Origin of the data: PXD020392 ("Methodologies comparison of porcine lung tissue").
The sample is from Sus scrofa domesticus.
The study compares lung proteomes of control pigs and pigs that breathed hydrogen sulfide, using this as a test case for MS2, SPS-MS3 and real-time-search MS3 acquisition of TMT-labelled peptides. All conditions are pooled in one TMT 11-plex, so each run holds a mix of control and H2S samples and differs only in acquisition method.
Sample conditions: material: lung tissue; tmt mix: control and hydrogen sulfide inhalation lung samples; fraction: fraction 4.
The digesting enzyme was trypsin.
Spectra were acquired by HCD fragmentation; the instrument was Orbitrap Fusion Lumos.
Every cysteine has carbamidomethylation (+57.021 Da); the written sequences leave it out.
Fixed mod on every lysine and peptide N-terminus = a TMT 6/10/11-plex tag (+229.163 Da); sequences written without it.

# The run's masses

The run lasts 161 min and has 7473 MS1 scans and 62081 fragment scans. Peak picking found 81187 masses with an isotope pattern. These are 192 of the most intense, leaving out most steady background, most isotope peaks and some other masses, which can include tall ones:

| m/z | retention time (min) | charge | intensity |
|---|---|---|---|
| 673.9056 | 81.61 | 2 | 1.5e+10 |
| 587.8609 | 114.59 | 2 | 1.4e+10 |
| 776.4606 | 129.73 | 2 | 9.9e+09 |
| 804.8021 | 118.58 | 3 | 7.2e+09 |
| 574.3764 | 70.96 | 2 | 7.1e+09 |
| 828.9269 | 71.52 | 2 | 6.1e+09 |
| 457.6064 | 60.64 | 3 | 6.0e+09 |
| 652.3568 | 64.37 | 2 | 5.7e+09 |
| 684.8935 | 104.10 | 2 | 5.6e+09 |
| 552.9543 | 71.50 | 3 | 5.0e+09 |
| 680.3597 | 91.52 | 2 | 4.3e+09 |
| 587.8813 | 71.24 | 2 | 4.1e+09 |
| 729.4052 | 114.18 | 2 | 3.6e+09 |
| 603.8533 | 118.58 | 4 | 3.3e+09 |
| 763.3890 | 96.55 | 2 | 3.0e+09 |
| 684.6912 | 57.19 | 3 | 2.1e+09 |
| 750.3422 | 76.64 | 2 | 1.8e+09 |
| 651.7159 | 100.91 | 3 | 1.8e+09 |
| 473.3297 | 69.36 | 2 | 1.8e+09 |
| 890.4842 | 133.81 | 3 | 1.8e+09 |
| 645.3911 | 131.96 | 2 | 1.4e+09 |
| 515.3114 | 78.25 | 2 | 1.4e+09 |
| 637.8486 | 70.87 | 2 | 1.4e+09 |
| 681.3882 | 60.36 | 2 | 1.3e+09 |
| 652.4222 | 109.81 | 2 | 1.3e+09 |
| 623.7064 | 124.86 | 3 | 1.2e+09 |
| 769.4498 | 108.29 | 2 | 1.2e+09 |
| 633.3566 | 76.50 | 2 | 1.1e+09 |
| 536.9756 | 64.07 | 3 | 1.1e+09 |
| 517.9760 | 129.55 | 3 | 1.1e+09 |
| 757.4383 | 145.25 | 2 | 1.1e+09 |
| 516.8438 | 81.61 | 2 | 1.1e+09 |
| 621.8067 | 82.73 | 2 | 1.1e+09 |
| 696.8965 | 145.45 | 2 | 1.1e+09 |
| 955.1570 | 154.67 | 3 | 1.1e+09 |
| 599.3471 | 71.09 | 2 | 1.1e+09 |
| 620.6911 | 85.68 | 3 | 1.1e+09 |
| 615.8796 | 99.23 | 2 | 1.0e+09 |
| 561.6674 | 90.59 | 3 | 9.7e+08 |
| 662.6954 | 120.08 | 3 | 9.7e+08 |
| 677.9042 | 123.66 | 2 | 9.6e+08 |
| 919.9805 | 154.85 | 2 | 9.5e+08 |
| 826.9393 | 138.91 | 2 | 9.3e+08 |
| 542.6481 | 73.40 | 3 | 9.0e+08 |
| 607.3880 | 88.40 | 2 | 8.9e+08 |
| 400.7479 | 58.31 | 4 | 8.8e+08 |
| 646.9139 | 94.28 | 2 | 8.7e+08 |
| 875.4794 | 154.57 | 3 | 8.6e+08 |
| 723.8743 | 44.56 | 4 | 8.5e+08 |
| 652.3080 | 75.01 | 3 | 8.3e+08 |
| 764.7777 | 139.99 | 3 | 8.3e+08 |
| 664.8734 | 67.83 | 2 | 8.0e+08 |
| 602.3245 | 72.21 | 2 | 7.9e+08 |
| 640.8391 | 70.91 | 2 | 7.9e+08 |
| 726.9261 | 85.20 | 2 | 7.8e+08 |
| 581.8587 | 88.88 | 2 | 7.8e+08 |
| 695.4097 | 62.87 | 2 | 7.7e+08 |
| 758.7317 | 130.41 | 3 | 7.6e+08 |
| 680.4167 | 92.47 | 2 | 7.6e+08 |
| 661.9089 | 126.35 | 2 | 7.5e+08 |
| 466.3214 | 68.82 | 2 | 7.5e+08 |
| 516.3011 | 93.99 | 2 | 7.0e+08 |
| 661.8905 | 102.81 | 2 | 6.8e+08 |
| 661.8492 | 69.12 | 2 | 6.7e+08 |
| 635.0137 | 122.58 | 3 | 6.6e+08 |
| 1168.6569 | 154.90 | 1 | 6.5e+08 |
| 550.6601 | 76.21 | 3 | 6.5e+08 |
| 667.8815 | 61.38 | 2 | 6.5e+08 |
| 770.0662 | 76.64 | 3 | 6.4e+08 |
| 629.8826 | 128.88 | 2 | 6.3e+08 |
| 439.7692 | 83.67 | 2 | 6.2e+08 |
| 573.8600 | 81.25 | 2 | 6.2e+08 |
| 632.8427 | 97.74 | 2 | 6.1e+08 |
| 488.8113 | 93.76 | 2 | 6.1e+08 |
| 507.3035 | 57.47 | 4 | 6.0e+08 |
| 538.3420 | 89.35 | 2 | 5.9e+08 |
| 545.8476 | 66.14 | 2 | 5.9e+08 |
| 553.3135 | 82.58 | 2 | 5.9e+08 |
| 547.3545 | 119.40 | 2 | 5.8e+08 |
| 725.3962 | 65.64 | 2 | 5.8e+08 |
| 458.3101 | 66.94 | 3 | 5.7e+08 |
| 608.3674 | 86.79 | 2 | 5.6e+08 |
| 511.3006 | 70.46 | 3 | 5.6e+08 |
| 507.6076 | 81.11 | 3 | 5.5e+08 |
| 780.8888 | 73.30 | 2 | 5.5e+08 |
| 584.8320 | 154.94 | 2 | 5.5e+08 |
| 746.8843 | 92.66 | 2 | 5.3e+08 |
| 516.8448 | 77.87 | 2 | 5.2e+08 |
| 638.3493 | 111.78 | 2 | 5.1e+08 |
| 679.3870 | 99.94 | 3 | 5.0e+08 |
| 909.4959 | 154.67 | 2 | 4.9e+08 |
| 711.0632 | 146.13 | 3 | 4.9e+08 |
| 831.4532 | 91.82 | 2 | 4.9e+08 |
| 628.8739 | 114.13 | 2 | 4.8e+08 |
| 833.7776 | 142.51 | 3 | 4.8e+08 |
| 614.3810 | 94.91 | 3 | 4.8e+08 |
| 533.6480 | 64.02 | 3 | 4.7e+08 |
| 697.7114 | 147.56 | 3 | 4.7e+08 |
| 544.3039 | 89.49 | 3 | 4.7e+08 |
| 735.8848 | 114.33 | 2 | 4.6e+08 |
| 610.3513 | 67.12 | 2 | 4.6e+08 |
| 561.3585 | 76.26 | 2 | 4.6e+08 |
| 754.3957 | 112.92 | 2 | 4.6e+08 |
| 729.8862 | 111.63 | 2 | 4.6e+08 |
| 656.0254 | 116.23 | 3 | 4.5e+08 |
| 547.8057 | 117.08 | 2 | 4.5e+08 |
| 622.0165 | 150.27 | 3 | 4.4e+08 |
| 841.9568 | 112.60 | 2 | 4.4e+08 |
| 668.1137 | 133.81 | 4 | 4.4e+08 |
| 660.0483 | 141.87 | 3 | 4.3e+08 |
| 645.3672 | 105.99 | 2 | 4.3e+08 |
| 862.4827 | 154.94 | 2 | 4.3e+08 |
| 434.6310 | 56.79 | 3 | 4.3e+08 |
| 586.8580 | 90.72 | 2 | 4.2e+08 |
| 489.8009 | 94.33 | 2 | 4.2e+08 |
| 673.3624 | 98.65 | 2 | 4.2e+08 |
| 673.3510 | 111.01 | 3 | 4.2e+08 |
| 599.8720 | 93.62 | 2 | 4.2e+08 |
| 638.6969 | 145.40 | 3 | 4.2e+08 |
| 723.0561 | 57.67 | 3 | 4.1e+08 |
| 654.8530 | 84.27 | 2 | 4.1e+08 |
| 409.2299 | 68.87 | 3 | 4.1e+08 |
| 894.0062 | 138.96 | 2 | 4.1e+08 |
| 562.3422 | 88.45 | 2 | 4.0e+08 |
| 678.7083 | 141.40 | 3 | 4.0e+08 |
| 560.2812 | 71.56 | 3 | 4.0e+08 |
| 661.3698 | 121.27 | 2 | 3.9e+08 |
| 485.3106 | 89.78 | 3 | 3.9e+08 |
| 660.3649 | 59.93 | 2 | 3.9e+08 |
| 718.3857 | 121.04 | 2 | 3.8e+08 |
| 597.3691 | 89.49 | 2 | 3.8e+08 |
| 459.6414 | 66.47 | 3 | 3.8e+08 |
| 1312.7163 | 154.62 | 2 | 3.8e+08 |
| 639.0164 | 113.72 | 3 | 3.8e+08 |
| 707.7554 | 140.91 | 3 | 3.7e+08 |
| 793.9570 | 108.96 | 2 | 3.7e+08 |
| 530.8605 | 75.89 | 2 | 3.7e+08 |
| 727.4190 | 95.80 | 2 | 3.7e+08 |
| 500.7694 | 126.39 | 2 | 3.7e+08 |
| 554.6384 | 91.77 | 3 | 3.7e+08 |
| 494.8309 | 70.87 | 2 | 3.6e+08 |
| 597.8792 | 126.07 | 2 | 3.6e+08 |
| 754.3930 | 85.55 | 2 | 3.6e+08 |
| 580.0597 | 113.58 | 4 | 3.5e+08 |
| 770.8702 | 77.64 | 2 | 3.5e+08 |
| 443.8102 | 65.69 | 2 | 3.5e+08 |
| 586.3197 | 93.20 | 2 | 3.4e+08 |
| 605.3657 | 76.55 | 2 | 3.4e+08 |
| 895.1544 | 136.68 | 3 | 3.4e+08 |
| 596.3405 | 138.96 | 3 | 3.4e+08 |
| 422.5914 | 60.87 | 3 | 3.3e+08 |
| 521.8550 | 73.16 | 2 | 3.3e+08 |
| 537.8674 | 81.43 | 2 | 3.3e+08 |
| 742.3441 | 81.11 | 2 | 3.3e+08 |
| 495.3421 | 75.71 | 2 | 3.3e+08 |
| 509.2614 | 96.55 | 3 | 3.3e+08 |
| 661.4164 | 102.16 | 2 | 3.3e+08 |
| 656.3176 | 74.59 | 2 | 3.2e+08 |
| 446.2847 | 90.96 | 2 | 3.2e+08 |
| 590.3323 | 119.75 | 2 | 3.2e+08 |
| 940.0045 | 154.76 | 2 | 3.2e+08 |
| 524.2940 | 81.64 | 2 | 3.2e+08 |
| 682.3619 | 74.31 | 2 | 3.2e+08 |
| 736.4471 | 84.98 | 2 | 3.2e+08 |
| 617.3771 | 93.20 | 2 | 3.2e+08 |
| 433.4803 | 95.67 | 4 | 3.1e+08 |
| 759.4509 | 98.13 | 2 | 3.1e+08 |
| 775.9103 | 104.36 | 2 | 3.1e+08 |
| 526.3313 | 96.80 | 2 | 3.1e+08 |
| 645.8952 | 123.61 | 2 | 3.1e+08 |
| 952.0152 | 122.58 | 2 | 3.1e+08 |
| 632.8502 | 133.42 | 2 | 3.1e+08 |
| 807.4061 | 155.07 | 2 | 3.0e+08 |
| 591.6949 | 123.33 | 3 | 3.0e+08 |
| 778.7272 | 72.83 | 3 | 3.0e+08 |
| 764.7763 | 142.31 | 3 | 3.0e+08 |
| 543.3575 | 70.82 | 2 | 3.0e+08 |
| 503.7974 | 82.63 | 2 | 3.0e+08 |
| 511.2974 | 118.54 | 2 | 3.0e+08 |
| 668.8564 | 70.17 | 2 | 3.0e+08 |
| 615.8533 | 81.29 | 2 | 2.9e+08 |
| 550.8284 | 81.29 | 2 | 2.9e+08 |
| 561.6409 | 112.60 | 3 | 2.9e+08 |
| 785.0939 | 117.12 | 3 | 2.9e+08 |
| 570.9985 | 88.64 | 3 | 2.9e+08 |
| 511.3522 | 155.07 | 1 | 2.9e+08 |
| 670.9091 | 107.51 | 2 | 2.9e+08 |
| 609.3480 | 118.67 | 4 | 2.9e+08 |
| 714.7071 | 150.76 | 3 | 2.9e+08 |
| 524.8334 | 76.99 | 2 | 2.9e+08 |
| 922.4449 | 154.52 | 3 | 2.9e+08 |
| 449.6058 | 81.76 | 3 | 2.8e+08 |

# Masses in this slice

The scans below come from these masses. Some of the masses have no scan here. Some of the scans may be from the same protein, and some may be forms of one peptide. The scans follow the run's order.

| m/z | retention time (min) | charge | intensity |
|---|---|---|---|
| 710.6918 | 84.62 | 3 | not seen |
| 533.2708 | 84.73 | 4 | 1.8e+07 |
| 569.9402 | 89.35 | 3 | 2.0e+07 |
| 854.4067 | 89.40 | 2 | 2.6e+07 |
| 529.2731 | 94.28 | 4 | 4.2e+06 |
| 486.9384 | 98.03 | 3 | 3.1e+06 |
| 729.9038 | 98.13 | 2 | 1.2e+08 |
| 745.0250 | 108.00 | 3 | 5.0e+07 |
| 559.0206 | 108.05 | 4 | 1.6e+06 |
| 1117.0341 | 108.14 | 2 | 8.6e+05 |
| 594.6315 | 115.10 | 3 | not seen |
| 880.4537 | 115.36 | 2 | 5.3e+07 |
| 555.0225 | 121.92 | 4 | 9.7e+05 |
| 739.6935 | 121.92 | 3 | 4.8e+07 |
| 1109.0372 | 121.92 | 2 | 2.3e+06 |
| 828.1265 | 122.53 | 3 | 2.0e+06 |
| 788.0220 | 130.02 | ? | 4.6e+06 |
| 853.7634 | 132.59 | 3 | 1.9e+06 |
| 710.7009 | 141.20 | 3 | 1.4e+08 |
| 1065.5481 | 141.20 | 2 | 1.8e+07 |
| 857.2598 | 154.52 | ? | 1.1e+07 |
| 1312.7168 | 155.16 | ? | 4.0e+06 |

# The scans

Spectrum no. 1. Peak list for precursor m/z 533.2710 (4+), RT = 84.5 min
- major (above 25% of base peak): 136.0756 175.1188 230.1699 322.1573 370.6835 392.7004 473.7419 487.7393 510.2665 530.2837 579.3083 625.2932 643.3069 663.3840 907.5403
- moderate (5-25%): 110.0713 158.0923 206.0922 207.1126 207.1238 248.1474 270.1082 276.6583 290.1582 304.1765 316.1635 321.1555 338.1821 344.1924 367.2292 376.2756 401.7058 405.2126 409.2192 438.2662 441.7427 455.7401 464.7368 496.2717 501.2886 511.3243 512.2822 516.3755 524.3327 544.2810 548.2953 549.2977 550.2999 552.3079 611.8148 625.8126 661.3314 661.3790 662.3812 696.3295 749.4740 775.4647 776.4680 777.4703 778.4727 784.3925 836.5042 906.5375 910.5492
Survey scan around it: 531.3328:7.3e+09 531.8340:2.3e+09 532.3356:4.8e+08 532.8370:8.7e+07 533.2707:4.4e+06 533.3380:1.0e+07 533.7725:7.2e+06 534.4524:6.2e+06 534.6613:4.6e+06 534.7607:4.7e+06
Peptide matches:
  HEM[+15.9949]PPHIYAIADTAYR [high, 99%]
Source protein: a variant or close relative of Myosin-9 (MYH9, A0A8D1E3F8)
Matched peaks: y1 (175.1188); y2 (338.1821); y3 (409.2192); y4 (510.2665); y5 (625.2932); y6 (696.3295); y7++ (405.2126); b1 (367.2292); b2 (496.2717); b3 (643.3069); b3++ (322.1573); b4++ (370.6835); b6++ (487.7393); b7++ (544.2810); b8++ (625.8126); b9++ (661.3314); y1-NH3 (158.0923); y2-NH3 (321.1555); b3-CH4SO (579.3083); H immonium (110.0713); Y immonium (136.0756); intact tag (230.1699)

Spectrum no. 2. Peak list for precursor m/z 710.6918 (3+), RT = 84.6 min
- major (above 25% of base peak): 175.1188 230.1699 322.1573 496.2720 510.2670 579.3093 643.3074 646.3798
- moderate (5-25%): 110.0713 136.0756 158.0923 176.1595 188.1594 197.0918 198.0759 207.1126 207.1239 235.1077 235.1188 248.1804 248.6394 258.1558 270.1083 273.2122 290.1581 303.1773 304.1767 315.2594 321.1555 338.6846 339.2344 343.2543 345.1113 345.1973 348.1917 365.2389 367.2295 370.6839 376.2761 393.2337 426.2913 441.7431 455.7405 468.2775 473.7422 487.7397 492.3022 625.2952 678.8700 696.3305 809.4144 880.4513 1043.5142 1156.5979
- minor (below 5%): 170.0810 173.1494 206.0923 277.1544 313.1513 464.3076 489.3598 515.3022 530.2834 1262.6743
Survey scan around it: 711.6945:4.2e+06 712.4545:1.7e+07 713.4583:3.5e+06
The same neutral mass as scan 1, in a different charge state and at about the same time. Recurring here: scan 1's b3, b3++, b4++, b6++, y1, y4, y5 and y6.
Peptide matches:
  HEM[+15.9949]PPHIYAIADTAYR [high, 99%]
Source protein: a variant or close relative of Myosin-9 (MYH9, A0A8D1E3F8)
Matched peaks: y1 (175.1188); y4 (510.2670); y5 (625.2952); y5++ (313.1513); y6 (696.3305); y7 (809.4144); y8 (880.4513); y9 (1043.5142); y10 (1156.5979); b1 (367.2295); b2 (496.2720); b2++ (248.6394); b3 (643.3074); b3++ (322.1573); b4++ (370.6839); b6++ (487.7397); y1-NH3 (158.0923); y2-NH3 (321.1555); b3-CH4SO (579.3093); a1 (339.2344); a2 (468.2775); internal IYA (348.1917); H immonium (110.0713); Y immonium (136.0756); intact tag (230.1699)

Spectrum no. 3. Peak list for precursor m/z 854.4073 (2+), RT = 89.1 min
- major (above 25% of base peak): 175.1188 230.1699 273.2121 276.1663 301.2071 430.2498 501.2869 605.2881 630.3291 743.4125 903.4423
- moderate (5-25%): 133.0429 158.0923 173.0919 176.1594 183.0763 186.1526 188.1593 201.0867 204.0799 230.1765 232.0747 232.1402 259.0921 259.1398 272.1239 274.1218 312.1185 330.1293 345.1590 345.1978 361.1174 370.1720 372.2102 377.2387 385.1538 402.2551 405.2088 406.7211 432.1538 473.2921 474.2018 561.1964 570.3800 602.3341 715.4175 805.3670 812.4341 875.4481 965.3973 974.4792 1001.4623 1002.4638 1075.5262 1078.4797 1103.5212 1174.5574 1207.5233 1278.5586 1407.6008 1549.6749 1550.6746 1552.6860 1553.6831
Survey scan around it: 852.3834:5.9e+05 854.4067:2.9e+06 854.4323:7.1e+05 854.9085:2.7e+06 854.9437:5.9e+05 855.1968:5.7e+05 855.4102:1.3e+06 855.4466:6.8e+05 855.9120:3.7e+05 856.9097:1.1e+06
Peptide matches:
  AEAELCAEAEETR [high, 99%]
Source protein: a variant or close relative of Myosin-9 (MYH9, A0A8D1E3F8)
Matched peaks: y1 (175.1188); y2 (276.1663); y3 (405.2088); y5 (605.2881); y7 (805.3670); y8 (965.3973); y9 (1078.4797); y10 (1207.5233); y11 (1278.5586); y12 (1407.6008); b1 (301.2071); b2 (430.2498); b3 (501.2869); b4 (630.3291); b5 (743.4125); b6 (903.4423); b7 (974.4792); b8 (1103.5212); b9 (1174.5574); y1-NH3 (158.0923); y2-NH3 (259.1398); y8-H2O++ (474.2018); a1 (273.2121); a2 (402.2551); a3 (473.2921); a4 (602.3341); a5 (715.4175); a6 (875.4481); a8 (1075.5262); internal EA-CO (173.0919); internal EA-H2O (183.0763); internal EA (201.0867); internal CA-CO (204.0799); internal CA (232.0747); internal EE (259.0921); internal AEA (272.1239); internal LC (274.1218); internal EAE-H2O (312.1185); internal EAE (330.1293); internal LCA (345.1590); internal CAE (361.1174); internal CAEA (432.1538); C(cam) immonium (133.0429); intact tag (230.1699)

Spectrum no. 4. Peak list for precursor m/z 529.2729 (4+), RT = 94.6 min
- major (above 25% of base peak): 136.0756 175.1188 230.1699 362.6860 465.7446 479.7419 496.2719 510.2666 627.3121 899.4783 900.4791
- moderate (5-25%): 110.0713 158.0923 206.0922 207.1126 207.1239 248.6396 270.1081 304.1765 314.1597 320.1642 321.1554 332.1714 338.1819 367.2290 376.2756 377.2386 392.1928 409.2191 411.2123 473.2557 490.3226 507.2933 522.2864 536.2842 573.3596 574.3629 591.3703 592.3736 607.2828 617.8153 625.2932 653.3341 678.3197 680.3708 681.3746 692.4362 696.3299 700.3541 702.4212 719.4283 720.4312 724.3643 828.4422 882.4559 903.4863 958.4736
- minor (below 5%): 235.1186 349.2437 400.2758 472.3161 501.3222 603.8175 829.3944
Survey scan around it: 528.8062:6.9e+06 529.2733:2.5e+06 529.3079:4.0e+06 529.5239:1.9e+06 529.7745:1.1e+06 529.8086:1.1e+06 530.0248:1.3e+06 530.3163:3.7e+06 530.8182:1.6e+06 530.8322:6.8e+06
Against scan 2, the neutral mass is about 15.99 Da lighter. Shared peaks include scan 2's b1, b2, b2++, y1, y4, y5 and y6. Moved by the same mass, divided by the ion's charge: that scan's b3 to 627.3121, b3++ to 314.1597, b4++ to 362.6860, b6++ to 479.7419.
Peptide matches:
  HEMPPHIYAIADTAYR [high, 99%]
Source protein: a variant or close relative of Myosin-9 (MYH9, A0A8D1E3F8)
Matched peaks: y1 (175.1188); y2 (338.1819); y3 (409.2191); y4 (510.2666); y5 (625.2932); y6 (696.3299); b1 (367.2290); b2 (496.2719); b2++ (248.6396); b3 (627.3121); b3++ (314.1597); b4 (724.3643); b4++ (362.6860); b5++ (411.2123); b6 (958.4736); b6++ (479.7419); b6+++ (320.1642); b7++ (536.2842); b8++ (617.8153); b9++ (653.3341); y1-NH3 (158.0923); y2-NH3 (321.1554); y3-NH3 (392.1928); y5-H2O (607.2828); y6-H2O (678.3197); internal PH-CO (207.1239); internal PH (235.1186); internal PPH (332.1714); H immonium (110.0713); Y immonium (136.0756); intact tag (230.1699)

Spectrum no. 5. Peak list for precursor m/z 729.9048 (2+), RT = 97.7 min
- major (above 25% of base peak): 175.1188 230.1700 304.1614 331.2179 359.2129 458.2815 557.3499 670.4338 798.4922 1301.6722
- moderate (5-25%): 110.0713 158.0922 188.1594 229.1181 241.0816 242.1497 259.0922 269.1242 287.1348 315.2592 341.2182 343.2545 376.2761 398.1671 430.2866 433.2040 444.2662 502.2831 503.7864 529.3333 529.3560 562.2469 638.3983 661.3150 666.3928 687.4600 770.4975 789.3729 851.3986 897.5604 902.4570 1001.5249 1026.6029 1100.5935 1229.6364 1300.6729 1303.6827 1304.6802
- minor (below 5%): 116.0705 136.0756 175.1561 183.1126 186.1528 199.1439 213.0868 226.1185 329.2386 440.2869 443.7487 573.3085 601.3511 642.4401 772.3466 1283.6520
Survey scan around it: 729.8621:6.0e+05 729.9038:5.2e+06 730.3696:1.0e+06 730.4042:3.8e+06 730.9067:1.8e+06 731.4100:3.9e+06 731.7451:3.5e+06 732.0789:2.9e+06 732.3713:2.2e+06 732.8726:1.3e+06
Peptide matches:
  EVVLQVEEER [high, 99%]
Source protein: a variant or close relative of Myosin-9 (MYH9, A0A8D1E3F8)
Matched peaks: y1 (175.1188); y2 (304.1614); y3 (433.2040); y4 (562.2469); y5 (661.3150); y6 (789.3729); y7 (902.4570); y8 (1001.5249); y9 (1100.5935); b1 (359.2129); b2 (458.2815); b3 (557.3499); b4 (670.4338); b5 (798.4922); b6 (897.5604); b7 (1026.6029); y1-NH3 (158.0922); y2-NH3 (287.1348); y6-NH3 (772.3466); a1 (331.2179); a2 (430.2866); a3 (529.3560); a4 (642.4401); a5 (770.4975); internal VV (199.1439); internal VE (229.1181); internal EE-H2O (241.0816); internal LQ (242.1497); internal EE (259.0922); internal VLQ (341.2182); internal VVLQ (440.2869); intact tag (230.1700)

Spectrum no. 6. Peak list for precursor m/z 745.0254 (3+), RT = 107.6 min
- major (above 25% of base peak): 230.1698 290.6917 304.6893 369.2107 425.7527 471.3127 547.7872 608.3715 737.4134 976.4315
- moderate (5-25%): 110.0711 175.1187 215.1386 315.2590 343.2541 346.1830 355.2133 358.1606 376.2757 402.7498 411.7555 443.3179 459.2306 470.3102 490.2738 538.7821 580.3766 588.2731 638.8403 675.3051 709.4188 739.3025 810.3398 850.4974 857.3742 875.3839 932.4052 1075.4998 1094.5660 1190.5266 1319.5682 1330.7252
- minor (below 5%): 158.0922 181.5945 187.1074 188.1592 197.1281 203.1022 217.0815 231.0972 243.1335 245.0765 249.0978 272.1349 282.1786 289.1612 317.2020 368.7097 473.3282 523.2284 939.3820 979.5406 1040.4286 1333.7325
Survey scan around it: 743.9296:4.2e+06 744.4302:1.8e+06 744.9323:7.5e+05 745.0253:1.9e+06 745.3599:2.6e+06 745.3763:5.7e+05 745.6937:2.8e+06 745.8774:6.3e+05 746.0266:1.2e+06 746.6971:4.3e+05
Peptide matches:
  LQHELEDVTEASESM[+15.9949]NR [high, 99%]
Source protein: a variant or close relative of Myosin-9 (MYH9, A0A8D1E3F8)
Matched peaks: y1 (175.1187); y2 (289.1612); y4 (523.2284); y6 (739.3025); y7 (810.3398); y8 (939.3820); y9 (1040.4286); b1 (343.2541); b2 (471.3127); b3 (608.3715); b3++ (304.6893); b4 (737.4134); b4++ (369.2107); b5 (850.4974); b5++ (425.7527); b6 (979.5406); b6++ (490.2738); b7 (1094.5660); b7++ (547.7872); y1-NH3 (158.0922); y2-NH3 (272.1349); y4-CH4SO (459.2306); y5-CH4SO (588.2731); y6-CH4SO (675.3051); y8-CH4SO (875.3839); y9-CH4SO (976.4315); y10-CH4SO (1075.4998); y11-CH4SO (1190.5266); y12-CH4SO (1319.5682); b7-H2O++ (538.7821); b9-H2O++ (638.8403); a1 (315.2590); a2 (443.3179); a3 (580.3766); a4 (709.4188); internal TE-CO (203.1022); internal EL-CO (215.1386); internal SE (217.0815); internal TE (231.0972); internal EL (243.1335); internal ED (245.0765); internal LED (358.1606); H immonium (110.0711); intact tag (230.1698)

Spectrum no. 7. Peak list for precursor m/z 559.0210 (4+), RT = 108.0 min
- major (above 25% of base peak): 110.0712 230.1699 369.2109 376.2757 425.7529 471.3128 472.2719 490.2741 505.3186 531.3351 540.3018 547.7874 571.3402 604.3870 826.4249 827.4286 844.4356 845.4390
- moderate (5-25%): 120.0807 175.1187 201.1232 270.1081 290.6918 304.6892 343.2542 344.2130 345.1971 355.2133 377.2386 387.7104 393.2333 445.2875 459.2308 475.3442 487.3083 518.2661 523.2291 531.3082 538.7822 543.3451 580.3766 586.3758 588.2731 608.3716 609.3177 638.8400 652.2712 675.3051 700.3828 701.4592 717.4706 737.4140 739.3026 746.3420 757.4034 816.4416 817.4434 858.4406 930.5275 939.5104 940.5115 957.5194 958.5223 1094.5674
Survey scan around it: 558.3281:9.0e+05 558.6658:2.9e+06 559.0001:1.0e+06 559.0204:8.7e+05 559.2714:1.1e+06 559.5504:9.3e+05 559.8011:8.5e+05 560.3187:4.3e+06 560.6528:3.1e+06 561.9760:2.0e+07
The same neutral mass as scan 6, at another charge and at about the same time. Shared peaks include scan 6's b4++, b5++, b6++, b7, b7++, y1, y4 and y6.
Peptide matches:
  LQHELEDVTEASESM[+15.9949]NR [high, 99%]
Source protein: a variant or close relative of Myosin-9 (MYH9, A0A8D1E3F8)
Matched peaks: y1 (175.1187); y4 (523.2291); y5 (652.2712); y6 (739.3026); b1 (343.2542); b2 (471.3128); b3 (608.3716); b3++ (304.6892); b4 (737.4140); b4++ (369.2109); b5++ (425.7529); b6++ (490.2741); b7 (1094.5674); b7++ (547.7874); y4-CH4SO (459.2308); y5-CH4SO (588.2731); y6-CH4SO (675.3051); y7-CH4SO (746.3420); b7-H2O++ (538.7822); b9-H2O++ (638.8400); a3 (580.3766); H immonium (110.0712); intact tag (230.1699)
Likely interfering peptide: NAGVEGSLIVEK (3+, m/z 558.67): y1 (376.2757); b3 (472.2719); y2 (505.3186); b4 (571.3402); y3 (604.3870); b5 (700.3828); y4 (717.4706); b6 (757.4034); b7 (844.4356); b8 (957.5194)

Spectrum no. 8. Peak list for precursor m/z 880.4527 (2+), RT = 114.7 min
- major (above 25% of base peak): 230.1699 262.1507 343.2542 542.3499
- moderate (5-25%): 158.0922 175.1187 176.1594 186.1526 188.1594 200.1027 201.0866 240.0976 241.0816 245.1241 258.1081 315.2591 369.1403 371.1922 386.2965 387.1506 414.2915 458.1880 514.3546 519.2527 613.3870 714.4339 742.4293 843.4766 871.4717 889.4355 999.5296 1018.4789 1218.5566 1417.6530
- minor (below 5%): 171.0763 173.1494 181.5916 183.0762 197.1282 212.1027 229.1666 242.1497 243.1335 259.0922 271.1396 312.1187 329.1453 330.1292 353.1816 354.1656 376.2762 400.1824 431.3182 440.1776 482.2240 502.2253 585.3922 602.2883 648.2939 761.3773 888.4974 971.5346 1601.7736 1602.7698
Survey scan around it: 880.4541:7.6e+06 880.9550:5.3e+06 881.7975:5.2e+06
Peptide matches:
  LAQAEEQLEQESR [high, 99%]
Source protein: a variant or close relative of Myosin-9 (MYH9, A0A8D1E3F8)
Matched peaks: y1 (175.1187); y2 (262.1507); y4 (519.2527); y5 (648.2939); y6 (761.3773); y7 (889.4355); y8 (1018.4789); y10 (1218.5566); y12 (1417.6530); b1 (343.2542); b2 (414.2915); b3 (542.3499); b4 (613.3870); b5 (742.4293); b6 (871.4717); b7 (999.5296); y1-NH3 (158.0922); y2-NH3 (245.1241); y4-NH3 (502.2253); a1 (315.2591); a2 (386.2965); a3 (514.3546); a4 (585.3922); a5 (714.4339); a6 (843.4766); a7 (971.5346); internal AE-H2O (183.0762); internal AQ (200.1027); internal AE (201.0866); internal EQ-H2O (240.0976); internal EE-H2O (241.0816); internal QL (242.1497); internal LE (243.1335); internal EQ (258.1081); internal EE (259.0922); internal AQA (271.1396); internal AEE-H2O (312.1187); internal QAE (329.1453); internal AEE (330.1292); internal EQL-H2O (353.1816); internal EEQ-H2O (369.1403); internal EQL (371.1922); internal EEQ (387.1506); internal AQAE (400.1824); internal QAEE (458.1880); intact tag (230.1699)

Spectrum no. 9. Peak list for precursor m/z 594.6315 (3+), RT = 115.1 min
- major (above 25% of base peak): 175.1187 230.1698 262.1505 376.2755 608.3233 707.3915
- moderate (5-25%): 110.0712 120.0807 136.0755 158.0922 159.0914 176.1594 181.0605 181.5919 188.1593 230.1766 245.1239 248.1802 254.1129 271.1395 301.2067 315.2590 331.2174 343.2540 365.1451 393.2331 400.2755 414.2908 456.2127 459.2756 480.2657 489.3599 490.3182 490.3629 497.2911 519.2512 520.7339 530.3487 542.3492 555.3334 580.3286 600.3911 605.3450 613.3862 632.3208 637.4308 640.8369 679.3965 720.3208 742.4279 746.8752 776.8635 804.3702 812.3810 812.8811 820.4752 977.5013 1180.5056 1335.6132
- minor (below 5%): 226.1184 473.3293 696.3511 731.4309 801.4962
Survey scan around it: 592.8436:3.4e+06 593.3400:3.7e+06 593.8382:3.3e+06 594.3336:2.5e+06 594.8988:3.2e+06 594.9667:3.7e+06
Relative to scan 8, the neutral mass is about 21.98 Da heavier. Shared peaks include that scan's b1, b2, b3, b4, b5, y1, y2 and y4.
Peptide matches:
  LAQAEEQLEQESR with a sodium ion in place of a proton (+21.982 Da); the site is not settled [fairly high, 90%]
Source protein: a variant or close relative of Myosin-9 (MYH9, A0A8D1E3F8)
Matched peaks: y1 (175.1187); y2 (262.1505); y4 (519.2512); y7++ (456.2127); y8++ (520.7339); y12++ (720.3208); b1 (343.2540); b2 (414.2908); b3 (542.3492); b4 (613.3862); b5 (742.4279); y1-NH3 (158.0922); y2-NH3 (245.1239); a1 (315.2590); internal AQA (271.1395); intact tag (230.1698)

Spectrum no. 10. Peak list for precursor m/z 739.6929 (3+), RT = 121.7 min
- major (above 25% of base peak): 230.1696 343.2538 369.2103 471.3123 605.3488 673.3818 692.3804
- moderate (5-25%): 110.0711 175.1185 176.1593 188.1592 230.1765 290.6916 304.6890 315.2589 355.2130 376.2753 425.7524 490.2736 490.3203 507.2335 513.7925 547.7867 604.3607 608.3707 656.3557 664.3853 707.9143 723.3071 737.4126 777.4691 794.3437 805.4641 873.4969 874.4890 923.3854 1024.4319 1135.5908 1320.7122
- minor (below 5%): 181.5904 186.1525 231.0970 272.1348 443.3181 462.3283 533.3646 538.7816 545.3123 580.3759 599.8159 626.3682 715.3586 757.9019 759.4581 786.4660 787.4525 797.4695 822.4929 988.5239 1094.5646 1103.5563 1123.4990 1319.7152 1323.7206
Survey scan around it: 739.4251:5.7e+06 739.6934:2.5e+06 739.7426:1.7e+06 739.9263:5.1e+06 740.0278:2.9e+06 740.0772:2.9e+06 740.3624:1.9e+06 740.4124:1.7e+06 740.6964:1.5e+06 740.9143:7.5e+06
Relative to scan 6, the neutral mass is about 16.00 Da lighter. The peaks in common include scan 6's b3++, b4, b4++, b5++, b6++, b7, b7++ and y1. Moved by the same mass: that scan's y4 to 507.2335, y6 to 723.3071, y7 to 794.3437, y8 to 923.3854, y9 to 1024.4319.
Peptide matches:
  LQHELEDVTEASESMNR [high, 99%]
Source protein: a variant or close relative of Myosin-9 (MYH9, A0A8D1E3F8)
Matched peaks: y1 (175.1185); y4 (507.2335); y6 (723.3071); y7 (794.3437); y8 (923.3854); y9 (1024.4319); y10 (1123.4990); b1 (343.2538); b2 (471.3123); b3 (608.3707); b3++ (304.6890); b4 (737.4126); b4++ (369.2103); b5++ (425.7524); b6++ (490.2736); b7 (1094.5646); b7++ (547.7867); y2-NH3 (272.1348); b7-H2O++ (538.7816); a1 (315.2589); a2 (443.3181); a3 (580.3759); H immonium (110.0711); intact tag (230.1696)

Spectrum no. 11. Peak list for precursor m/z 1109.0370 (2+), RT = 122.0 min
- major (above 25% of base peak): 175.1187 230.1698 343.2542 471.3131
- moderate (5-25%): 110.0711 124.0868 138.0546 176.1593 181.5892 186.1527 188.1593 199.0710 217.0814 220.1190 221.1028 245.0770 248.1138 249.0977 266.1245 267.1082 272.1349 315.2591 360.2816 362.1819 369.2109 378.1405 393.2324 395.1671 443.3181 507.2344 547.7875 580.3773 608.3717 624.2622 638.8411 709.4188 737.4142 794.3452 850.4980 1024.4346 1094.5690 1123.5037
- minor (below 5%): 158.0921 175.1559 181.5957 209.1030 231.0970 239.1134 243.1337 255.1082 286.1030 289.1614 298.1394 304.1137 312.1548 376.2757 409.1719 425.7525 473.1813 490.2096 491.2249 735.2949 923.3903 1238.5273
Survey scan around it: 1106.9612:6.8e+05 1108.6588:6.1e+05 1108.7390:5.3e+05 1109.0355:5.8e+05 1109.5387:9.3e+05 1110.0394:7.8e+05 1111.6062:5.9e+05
Same neutral mass as scan 10, at another charge and at about the same time. The peaks in common include scan 10's b4, b7, y1, y4, y7, y8, y9 and y10.
Peptide matches:
  LQHELEDVTEASESMNR [high, 99%]
Source protein: a variant or close relative of Myosin-9 (MYH9, A0A8D1E3F8)
Matched peaks: y1 (175.1187); y2 (289.1614); y4 (507.2344); y7 (794.3452); y8 (923.3903); y9 (1024.4346); y10 (1123.5037); y11 (1238.5273); b1 (343.2542); b2 (471.3131); b3 (608.3717); b4 (737.4142); b5 (850.4980); b7 (1094.5690); y1-NH3 (158.0921); y2-NH3 (272.1349); y4-NH3 (490.2096); b9-H2O++ (638.8411); a1 (315.2591); a2 (443.3181); a3 (580.3773); a4 (709.4188); internal SE-H2O (199.0710); internal SE (217.0814); internal TE (231.0970); internal HE-CO (239.1134); internal EL (243.1337); internal ED (245.0770); internal HE-H2O (249.0977); internal QH (266.1245); internal HE (267.1082); internal SES-H2O (286.1030); internal SES (304.1137); internal QHE (395.1671); H immonium (110.0711); intact tag (230.1698)

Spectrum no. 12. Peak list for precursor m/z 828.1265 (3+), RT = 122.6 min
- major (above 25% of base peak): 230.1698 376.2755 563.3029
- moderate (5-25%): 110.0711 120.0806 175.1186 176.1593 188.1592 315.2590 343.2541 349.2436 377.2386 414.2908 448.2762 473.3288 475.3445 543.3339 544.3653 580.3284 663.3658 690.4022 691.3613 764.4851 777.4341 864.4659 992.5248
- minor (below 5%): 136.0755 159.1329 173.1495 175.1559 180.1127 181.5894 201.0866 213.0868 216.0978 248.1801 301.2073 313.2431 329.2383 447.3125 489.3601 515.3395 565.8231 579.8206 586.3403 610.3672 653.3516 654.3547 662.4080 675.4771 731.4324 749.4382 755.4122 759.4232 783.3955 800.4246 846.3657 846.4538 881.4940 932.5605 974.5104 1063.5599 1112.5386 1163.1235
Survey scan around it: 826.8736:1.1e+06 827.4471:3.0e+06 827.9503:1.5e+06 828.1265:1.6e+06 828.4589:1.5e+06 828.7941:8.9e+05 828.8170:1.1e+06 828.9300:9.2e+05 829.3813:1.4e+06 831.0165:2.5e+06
Peptide matches:
  LAEFSSQAAEEEEKVK [high, 99%]
Source protein: a variant or close relative of Myosin-9 (MYH9, A0A8D1E3F8)
Matched peaks: y1 (376.2755); y2 (475.3445); y6++ (610.3672); b1 (343.2541); b2 (414.2908); b3 (543.3339); b4 (690.4022); b5 (777.4341); b6 (864.4659); b7 (992.5248); b8 (1063.5599); b5-H2O (759.4232); b6-H2O (846.4538); b7-H2O (974.5104); a1 (315.2590); a3 (515.3395); a4 (662.4080); a5 (749.4382); F immonium (120.0806); intact tag (230.1698)

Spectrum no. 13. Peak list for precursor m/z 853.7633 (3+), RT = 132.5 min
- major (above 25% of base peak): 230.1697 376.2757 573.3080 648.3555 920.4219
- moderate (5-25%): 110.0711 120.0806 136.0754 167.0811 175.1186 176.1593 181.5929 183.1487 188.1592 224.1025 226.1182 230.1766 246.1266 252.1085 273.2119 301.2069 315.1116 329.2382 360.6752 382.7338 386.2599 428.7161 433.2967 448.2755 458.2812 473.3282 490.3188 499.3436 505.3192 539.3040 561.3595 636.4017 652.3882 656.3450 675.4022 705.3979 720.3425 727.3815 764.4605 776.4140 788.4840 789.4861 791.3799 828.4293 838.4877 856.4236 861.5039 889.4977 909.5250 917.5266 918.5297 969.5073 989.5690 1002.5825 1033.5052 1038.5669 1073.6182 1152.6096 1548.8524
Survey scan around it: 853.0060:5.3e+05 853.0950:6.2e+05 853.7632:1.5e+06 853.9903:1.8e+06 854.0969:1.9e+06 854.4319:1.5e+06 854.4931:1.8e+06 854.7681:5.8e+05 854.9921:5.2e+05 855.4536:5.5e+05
Peptide matches:
  VEDM[+15.9949]AELTCLNEASVLHNLR [high, 99%]
Source protein: a variant or close relative of Myosin-9 (MYH9, A0A8D1E3F8)
Matched peaks: y1 (175.1186); y4 (539.3040); y5 (652.3882); y7 (838.4877); y8 (909.5250); y9 (1038.5669); y10 (1152.6096); b1 (329.2382); b2 (458.2812); b3 (573.3080); b4 (720.3425); b5 (791.3799); b6 (920.4219); b7 (1033.5052); b4-CH4SO (656.3450); b5-CH4SO (727.3815); b6-CH4SO (856.4236); b7-CH4SO (969.5073); H immonium (110.0711); intact tag (230.1697)
Likely interfering peptide: AFINLEAAGVGGK (2+, m/z 853.01): y1 (376.2757); y2 (433.2967); b2 (448.2755); y3 (490.3188); b3 (561.3595); b4 (675.4022); b5 (788.4840); b6 (917.5266)

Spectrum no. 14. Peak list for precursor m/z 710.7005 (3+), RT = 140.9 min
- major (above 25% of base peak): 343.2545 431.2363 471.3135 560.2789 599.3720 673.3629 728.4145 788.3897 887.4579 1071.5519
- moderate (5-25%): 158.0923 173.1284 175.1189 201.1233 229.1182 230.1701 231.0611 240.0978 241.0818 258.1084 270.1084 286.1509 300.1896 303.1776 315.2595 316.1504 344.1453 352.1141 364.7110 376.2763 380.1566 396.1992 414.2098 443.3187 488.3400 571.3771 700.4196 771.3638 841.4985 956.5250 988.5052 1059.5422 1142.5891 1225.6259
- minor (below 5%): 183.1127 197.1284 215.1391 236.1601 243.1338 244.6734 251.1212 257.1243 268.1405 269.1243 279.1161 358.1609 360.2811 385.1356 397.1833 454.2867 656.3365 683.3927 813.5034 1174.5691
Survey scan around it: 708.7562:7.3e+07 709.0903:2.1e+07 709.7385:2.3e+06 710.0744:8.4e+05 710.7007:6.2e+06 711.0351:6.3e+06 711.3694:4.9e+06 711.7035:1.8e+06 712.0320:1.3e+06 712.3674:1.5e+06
Peptide matches:
  LQQELDDATVDLEQQR [high, 99%]
Source protein: a variant or close relative of Myosin-9 (MYH9, A0A8D1E3F8)
Matched peaks: y1 (175.1189); y2 (303.1776); y3 (431.2363); y4 (560.2789); y5 (673.3629); y6 (788.3897); y7 (887.4579); y8 (988.5052); y9 (1059.5422); y10 (1174.5691); b1 (343.2545); b2 (471.3135); b3 (599.3720); b4 (728.4145); b5 (841.4985); b6 (956.5250); b7 (1071.5519); b8 (1142.5891); y1-NH3 (158.0923); y2-NH3 (286.1509); y3-NH3 (414.2098); y5-NH3 (656.3365); y6-NH3 (771.3638); b2-NH3 (454.2867); b9-H2O (1225.6259); a1 (315.2595); a2 (443.3187); a3 (571.3771); a4 (700.4196); a5 (813.5034); internal TV-CO (173.1284); internal TV-H2O (183.1127); internal TV (201.1233); internal EL-CO (215.1391); internal LD (229.1182); internal DD (231.0611); internal QE-H2O (240.0978); internal EL (243.1338); internal QQ (257.1243); internal QE (258.1084); internal TVD (316.1504); internal LDD (344.1453); internal ELD (358.1609); intact tag (230.1701)

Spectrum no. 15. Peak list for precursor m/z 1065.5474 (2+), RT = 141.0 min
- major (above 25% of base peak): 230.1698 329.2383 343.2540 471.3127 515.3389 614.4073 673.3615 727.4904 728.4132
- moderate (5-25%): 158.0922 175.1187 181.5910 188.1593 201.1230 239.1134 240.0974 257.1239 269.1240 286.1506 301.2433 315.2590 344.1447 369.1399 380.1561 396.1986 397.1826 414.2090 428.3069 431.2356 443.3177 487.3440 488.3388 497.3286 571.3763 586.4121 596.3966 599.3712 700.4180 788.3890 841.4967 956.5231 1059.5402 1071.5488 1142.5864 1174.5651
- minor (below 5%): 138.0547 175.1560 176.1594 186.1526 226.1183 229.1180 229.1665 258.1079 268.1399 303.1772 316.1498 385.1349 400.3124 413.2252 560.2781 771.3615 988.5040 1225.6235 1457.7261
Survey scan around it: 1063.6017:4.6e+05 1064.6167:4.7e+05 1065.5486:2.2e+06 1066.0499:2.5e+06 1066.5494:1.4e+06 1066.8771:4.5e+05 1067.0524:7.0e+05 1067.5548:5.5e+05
Same neutral mass as scan 14, in a different charge state and at about the same time. Shared peaks include scan 14's y2, y3, y4, y5, y6, y8, y9 and y10.
Peptide matches:
  LQQELDDATVDLEQQR [high, 99%]
Source protein: a variant or close relative of Myosin-9 (MYH9, A0A8D1E3F8)
Matched peaks: y1 (175.1187); y2 (303.1772); y3 (431.2356); y4 (560.2781); y5 (673.3615); y6 (788.3890); y8 (988.5040); y9 (1059.5402); y10 (1174.5651); b1 (343.2540); b2 (471.3127); b3 (599.3712); b4 (728.4132); b5 (841.4967); b6 (956.5231); b7 (1071.5488); b8 (1142.5864); b11 (1457.7261); y1-NH3 (158.0922); y2-NH3 (286.1506); y3-H2O (413.2252); y3-NH3 (414.2090); y6-NH3 (771.3615); b9-H2O (1225.6235); a1 (315.2590); a2 (443.3177); a3 (571.3763); a4 (700.4180); internal TV (201.1230); internal LD (229.1180); internal QE-H2O (240.0974); internal QQ (257.1239); internal QE (258.1079); internal TVD (316.1498); internal LDD (344.1447); intact tag (230.1698)

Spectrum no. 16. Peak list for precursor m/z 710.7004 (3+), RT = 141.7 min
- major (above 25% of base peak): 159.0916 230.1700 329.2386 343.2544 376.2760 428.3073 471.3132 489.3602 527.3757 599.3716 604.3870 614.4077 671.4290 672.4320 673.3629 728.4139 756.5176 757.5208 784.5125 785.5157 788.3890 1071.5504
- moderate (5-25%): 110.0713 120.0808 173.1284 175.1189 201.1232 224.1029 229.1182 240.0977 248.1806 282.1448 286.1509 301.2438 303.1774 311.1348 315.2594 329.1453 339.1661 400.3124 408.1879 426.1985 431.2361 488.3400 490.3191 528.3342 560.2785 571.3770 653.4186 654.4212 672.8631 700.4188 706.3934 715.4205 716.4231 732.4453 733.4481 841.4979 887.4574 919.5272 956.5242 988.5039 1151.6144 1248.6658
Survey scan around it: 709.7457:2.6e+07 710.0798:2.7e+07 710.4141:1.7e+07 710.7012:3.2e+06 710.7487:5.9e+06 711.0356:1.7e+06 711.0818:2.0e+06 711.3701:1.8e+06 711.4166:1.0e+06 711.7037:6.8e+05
Same precursor as scan 14. The peaks in common include that scan's y1, y2, y3, y4, y5, y6, y7 and y8.
Peptide matches:
  LQQELDDATVDLEQQR [high, 99%]
Source protein: a variant or close relative of Myosin-9 (MYH9, A0A8D1E3F8)
Matched peaks: y1 (175.1189); y2 (303.1774); y3 (431.2361); y4 (560.2785); y5 (673.3629); y6 (788.3890); y7 (887.4574); y8 (988.5039); b1 (343.2544); b2 (471.3132); b3 (599.3716); b4 (728.4139); b5 (841.4979); b6 (956.5242); b7 (1071.5504); y2-NH3 (286.1509); a1 (315.2594); a3 (571.3770); a4 (700.4188); intact tag (230.1700)
Likely interfering peptide: VVVSGLPPSGSWQDLK (3+, m/z 709.75): y1 (376.2760); b2 (428.3073); y2 (489.3602); b3 (527.3757); y3 (604.3870); b4 (614.4077); b5 (671.4290); y4 (732.4453); b6 (784.5125)

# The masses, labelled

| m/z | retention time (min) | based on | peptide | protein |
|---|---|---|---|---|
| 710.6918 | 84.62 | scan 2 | HEM[+15.9949]PPHIYAIADTAYR | a variant or close relative of MYH9 |
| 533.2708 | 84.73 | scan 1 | HEM[+15.9949]PPHIYAIADTAYR | a variant or close relative of MYH9 |
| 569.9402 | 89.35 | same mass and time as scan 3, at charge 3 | AEAELCAEAEETR | a variant or close relative of MYH9 |
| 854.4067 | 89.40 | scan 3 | AEAELCAEAEETR | a variant or close relative of MYH9 |
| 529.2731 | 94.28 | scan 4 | HEMPPHIYAIADTAYR | a variant or close relative of MYH9 |
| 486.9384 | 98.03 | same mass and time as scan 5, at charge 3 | EVVLQVEEER | a variant or close relative of MYH9 |
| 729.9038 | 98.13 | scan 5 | EVVLQVEEER | a variant or close relative of MYH9 |
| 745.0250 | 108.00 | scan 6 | LQHELEDVTEASESM[+15.9949]NR | a variant or close relative of MYH9 |
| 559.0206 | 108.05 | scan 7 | LQHELEDVTEASESM[+15.9949]NR | a variant or close relative of MYH9 |
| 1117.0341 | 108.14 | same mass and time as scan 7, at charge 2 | LQHELEDVTEASESM[+15.9949]NR | a variant or close relative of MYH9 |
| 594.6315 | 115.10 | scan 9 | LAQAEEQLEQESR plus a sodium ion in place of a proton (+21.982 Da), site not determined | a variant or close relative of MYH9 |
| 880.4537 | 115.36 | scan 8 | LAQAEEQLEQESR | a variant or close relative of MYH9 |
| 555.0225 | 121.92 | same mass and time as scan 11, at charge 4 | LQHELEDVTEASESMNR | a variant or close relative of MYH9 |
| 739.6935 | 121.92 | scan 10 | LQHELEDVTEASESMNR | a variant or close relative of MYH9 |
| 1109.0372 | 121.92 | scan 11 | LQHELEDVTEASESMNR | a variant or close relative of MYH9 |
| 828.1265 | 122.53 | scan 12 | LAEFSSQAAEEEEKVK | a variant or close relative of MYH9 |
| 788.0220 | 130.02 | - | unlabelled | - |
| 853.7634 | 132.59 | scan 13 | VEDM[+15.9949]AELTCLNEASVLHNLR | a variant or close relative of MYH9 |
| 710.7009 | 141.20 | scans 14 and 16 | LQQELDDATVDLEQQR | a variant or close relative of MYH9 |
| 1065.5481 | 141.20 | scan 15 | LQQELDDATVDLEQQR | a variant or close relative of MYH9 |
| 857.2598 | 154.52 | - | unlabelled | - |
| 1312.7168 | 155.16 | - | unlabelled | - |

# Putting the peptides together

- Scans 1, 2, 3, 4, 5, 6, 7, 8, 9, 10, 11, 12, 13, 14, 15 and 16: 8 peptides of Myosin-9 (MYH9, A0A8D1E3F8) or of its close relatives.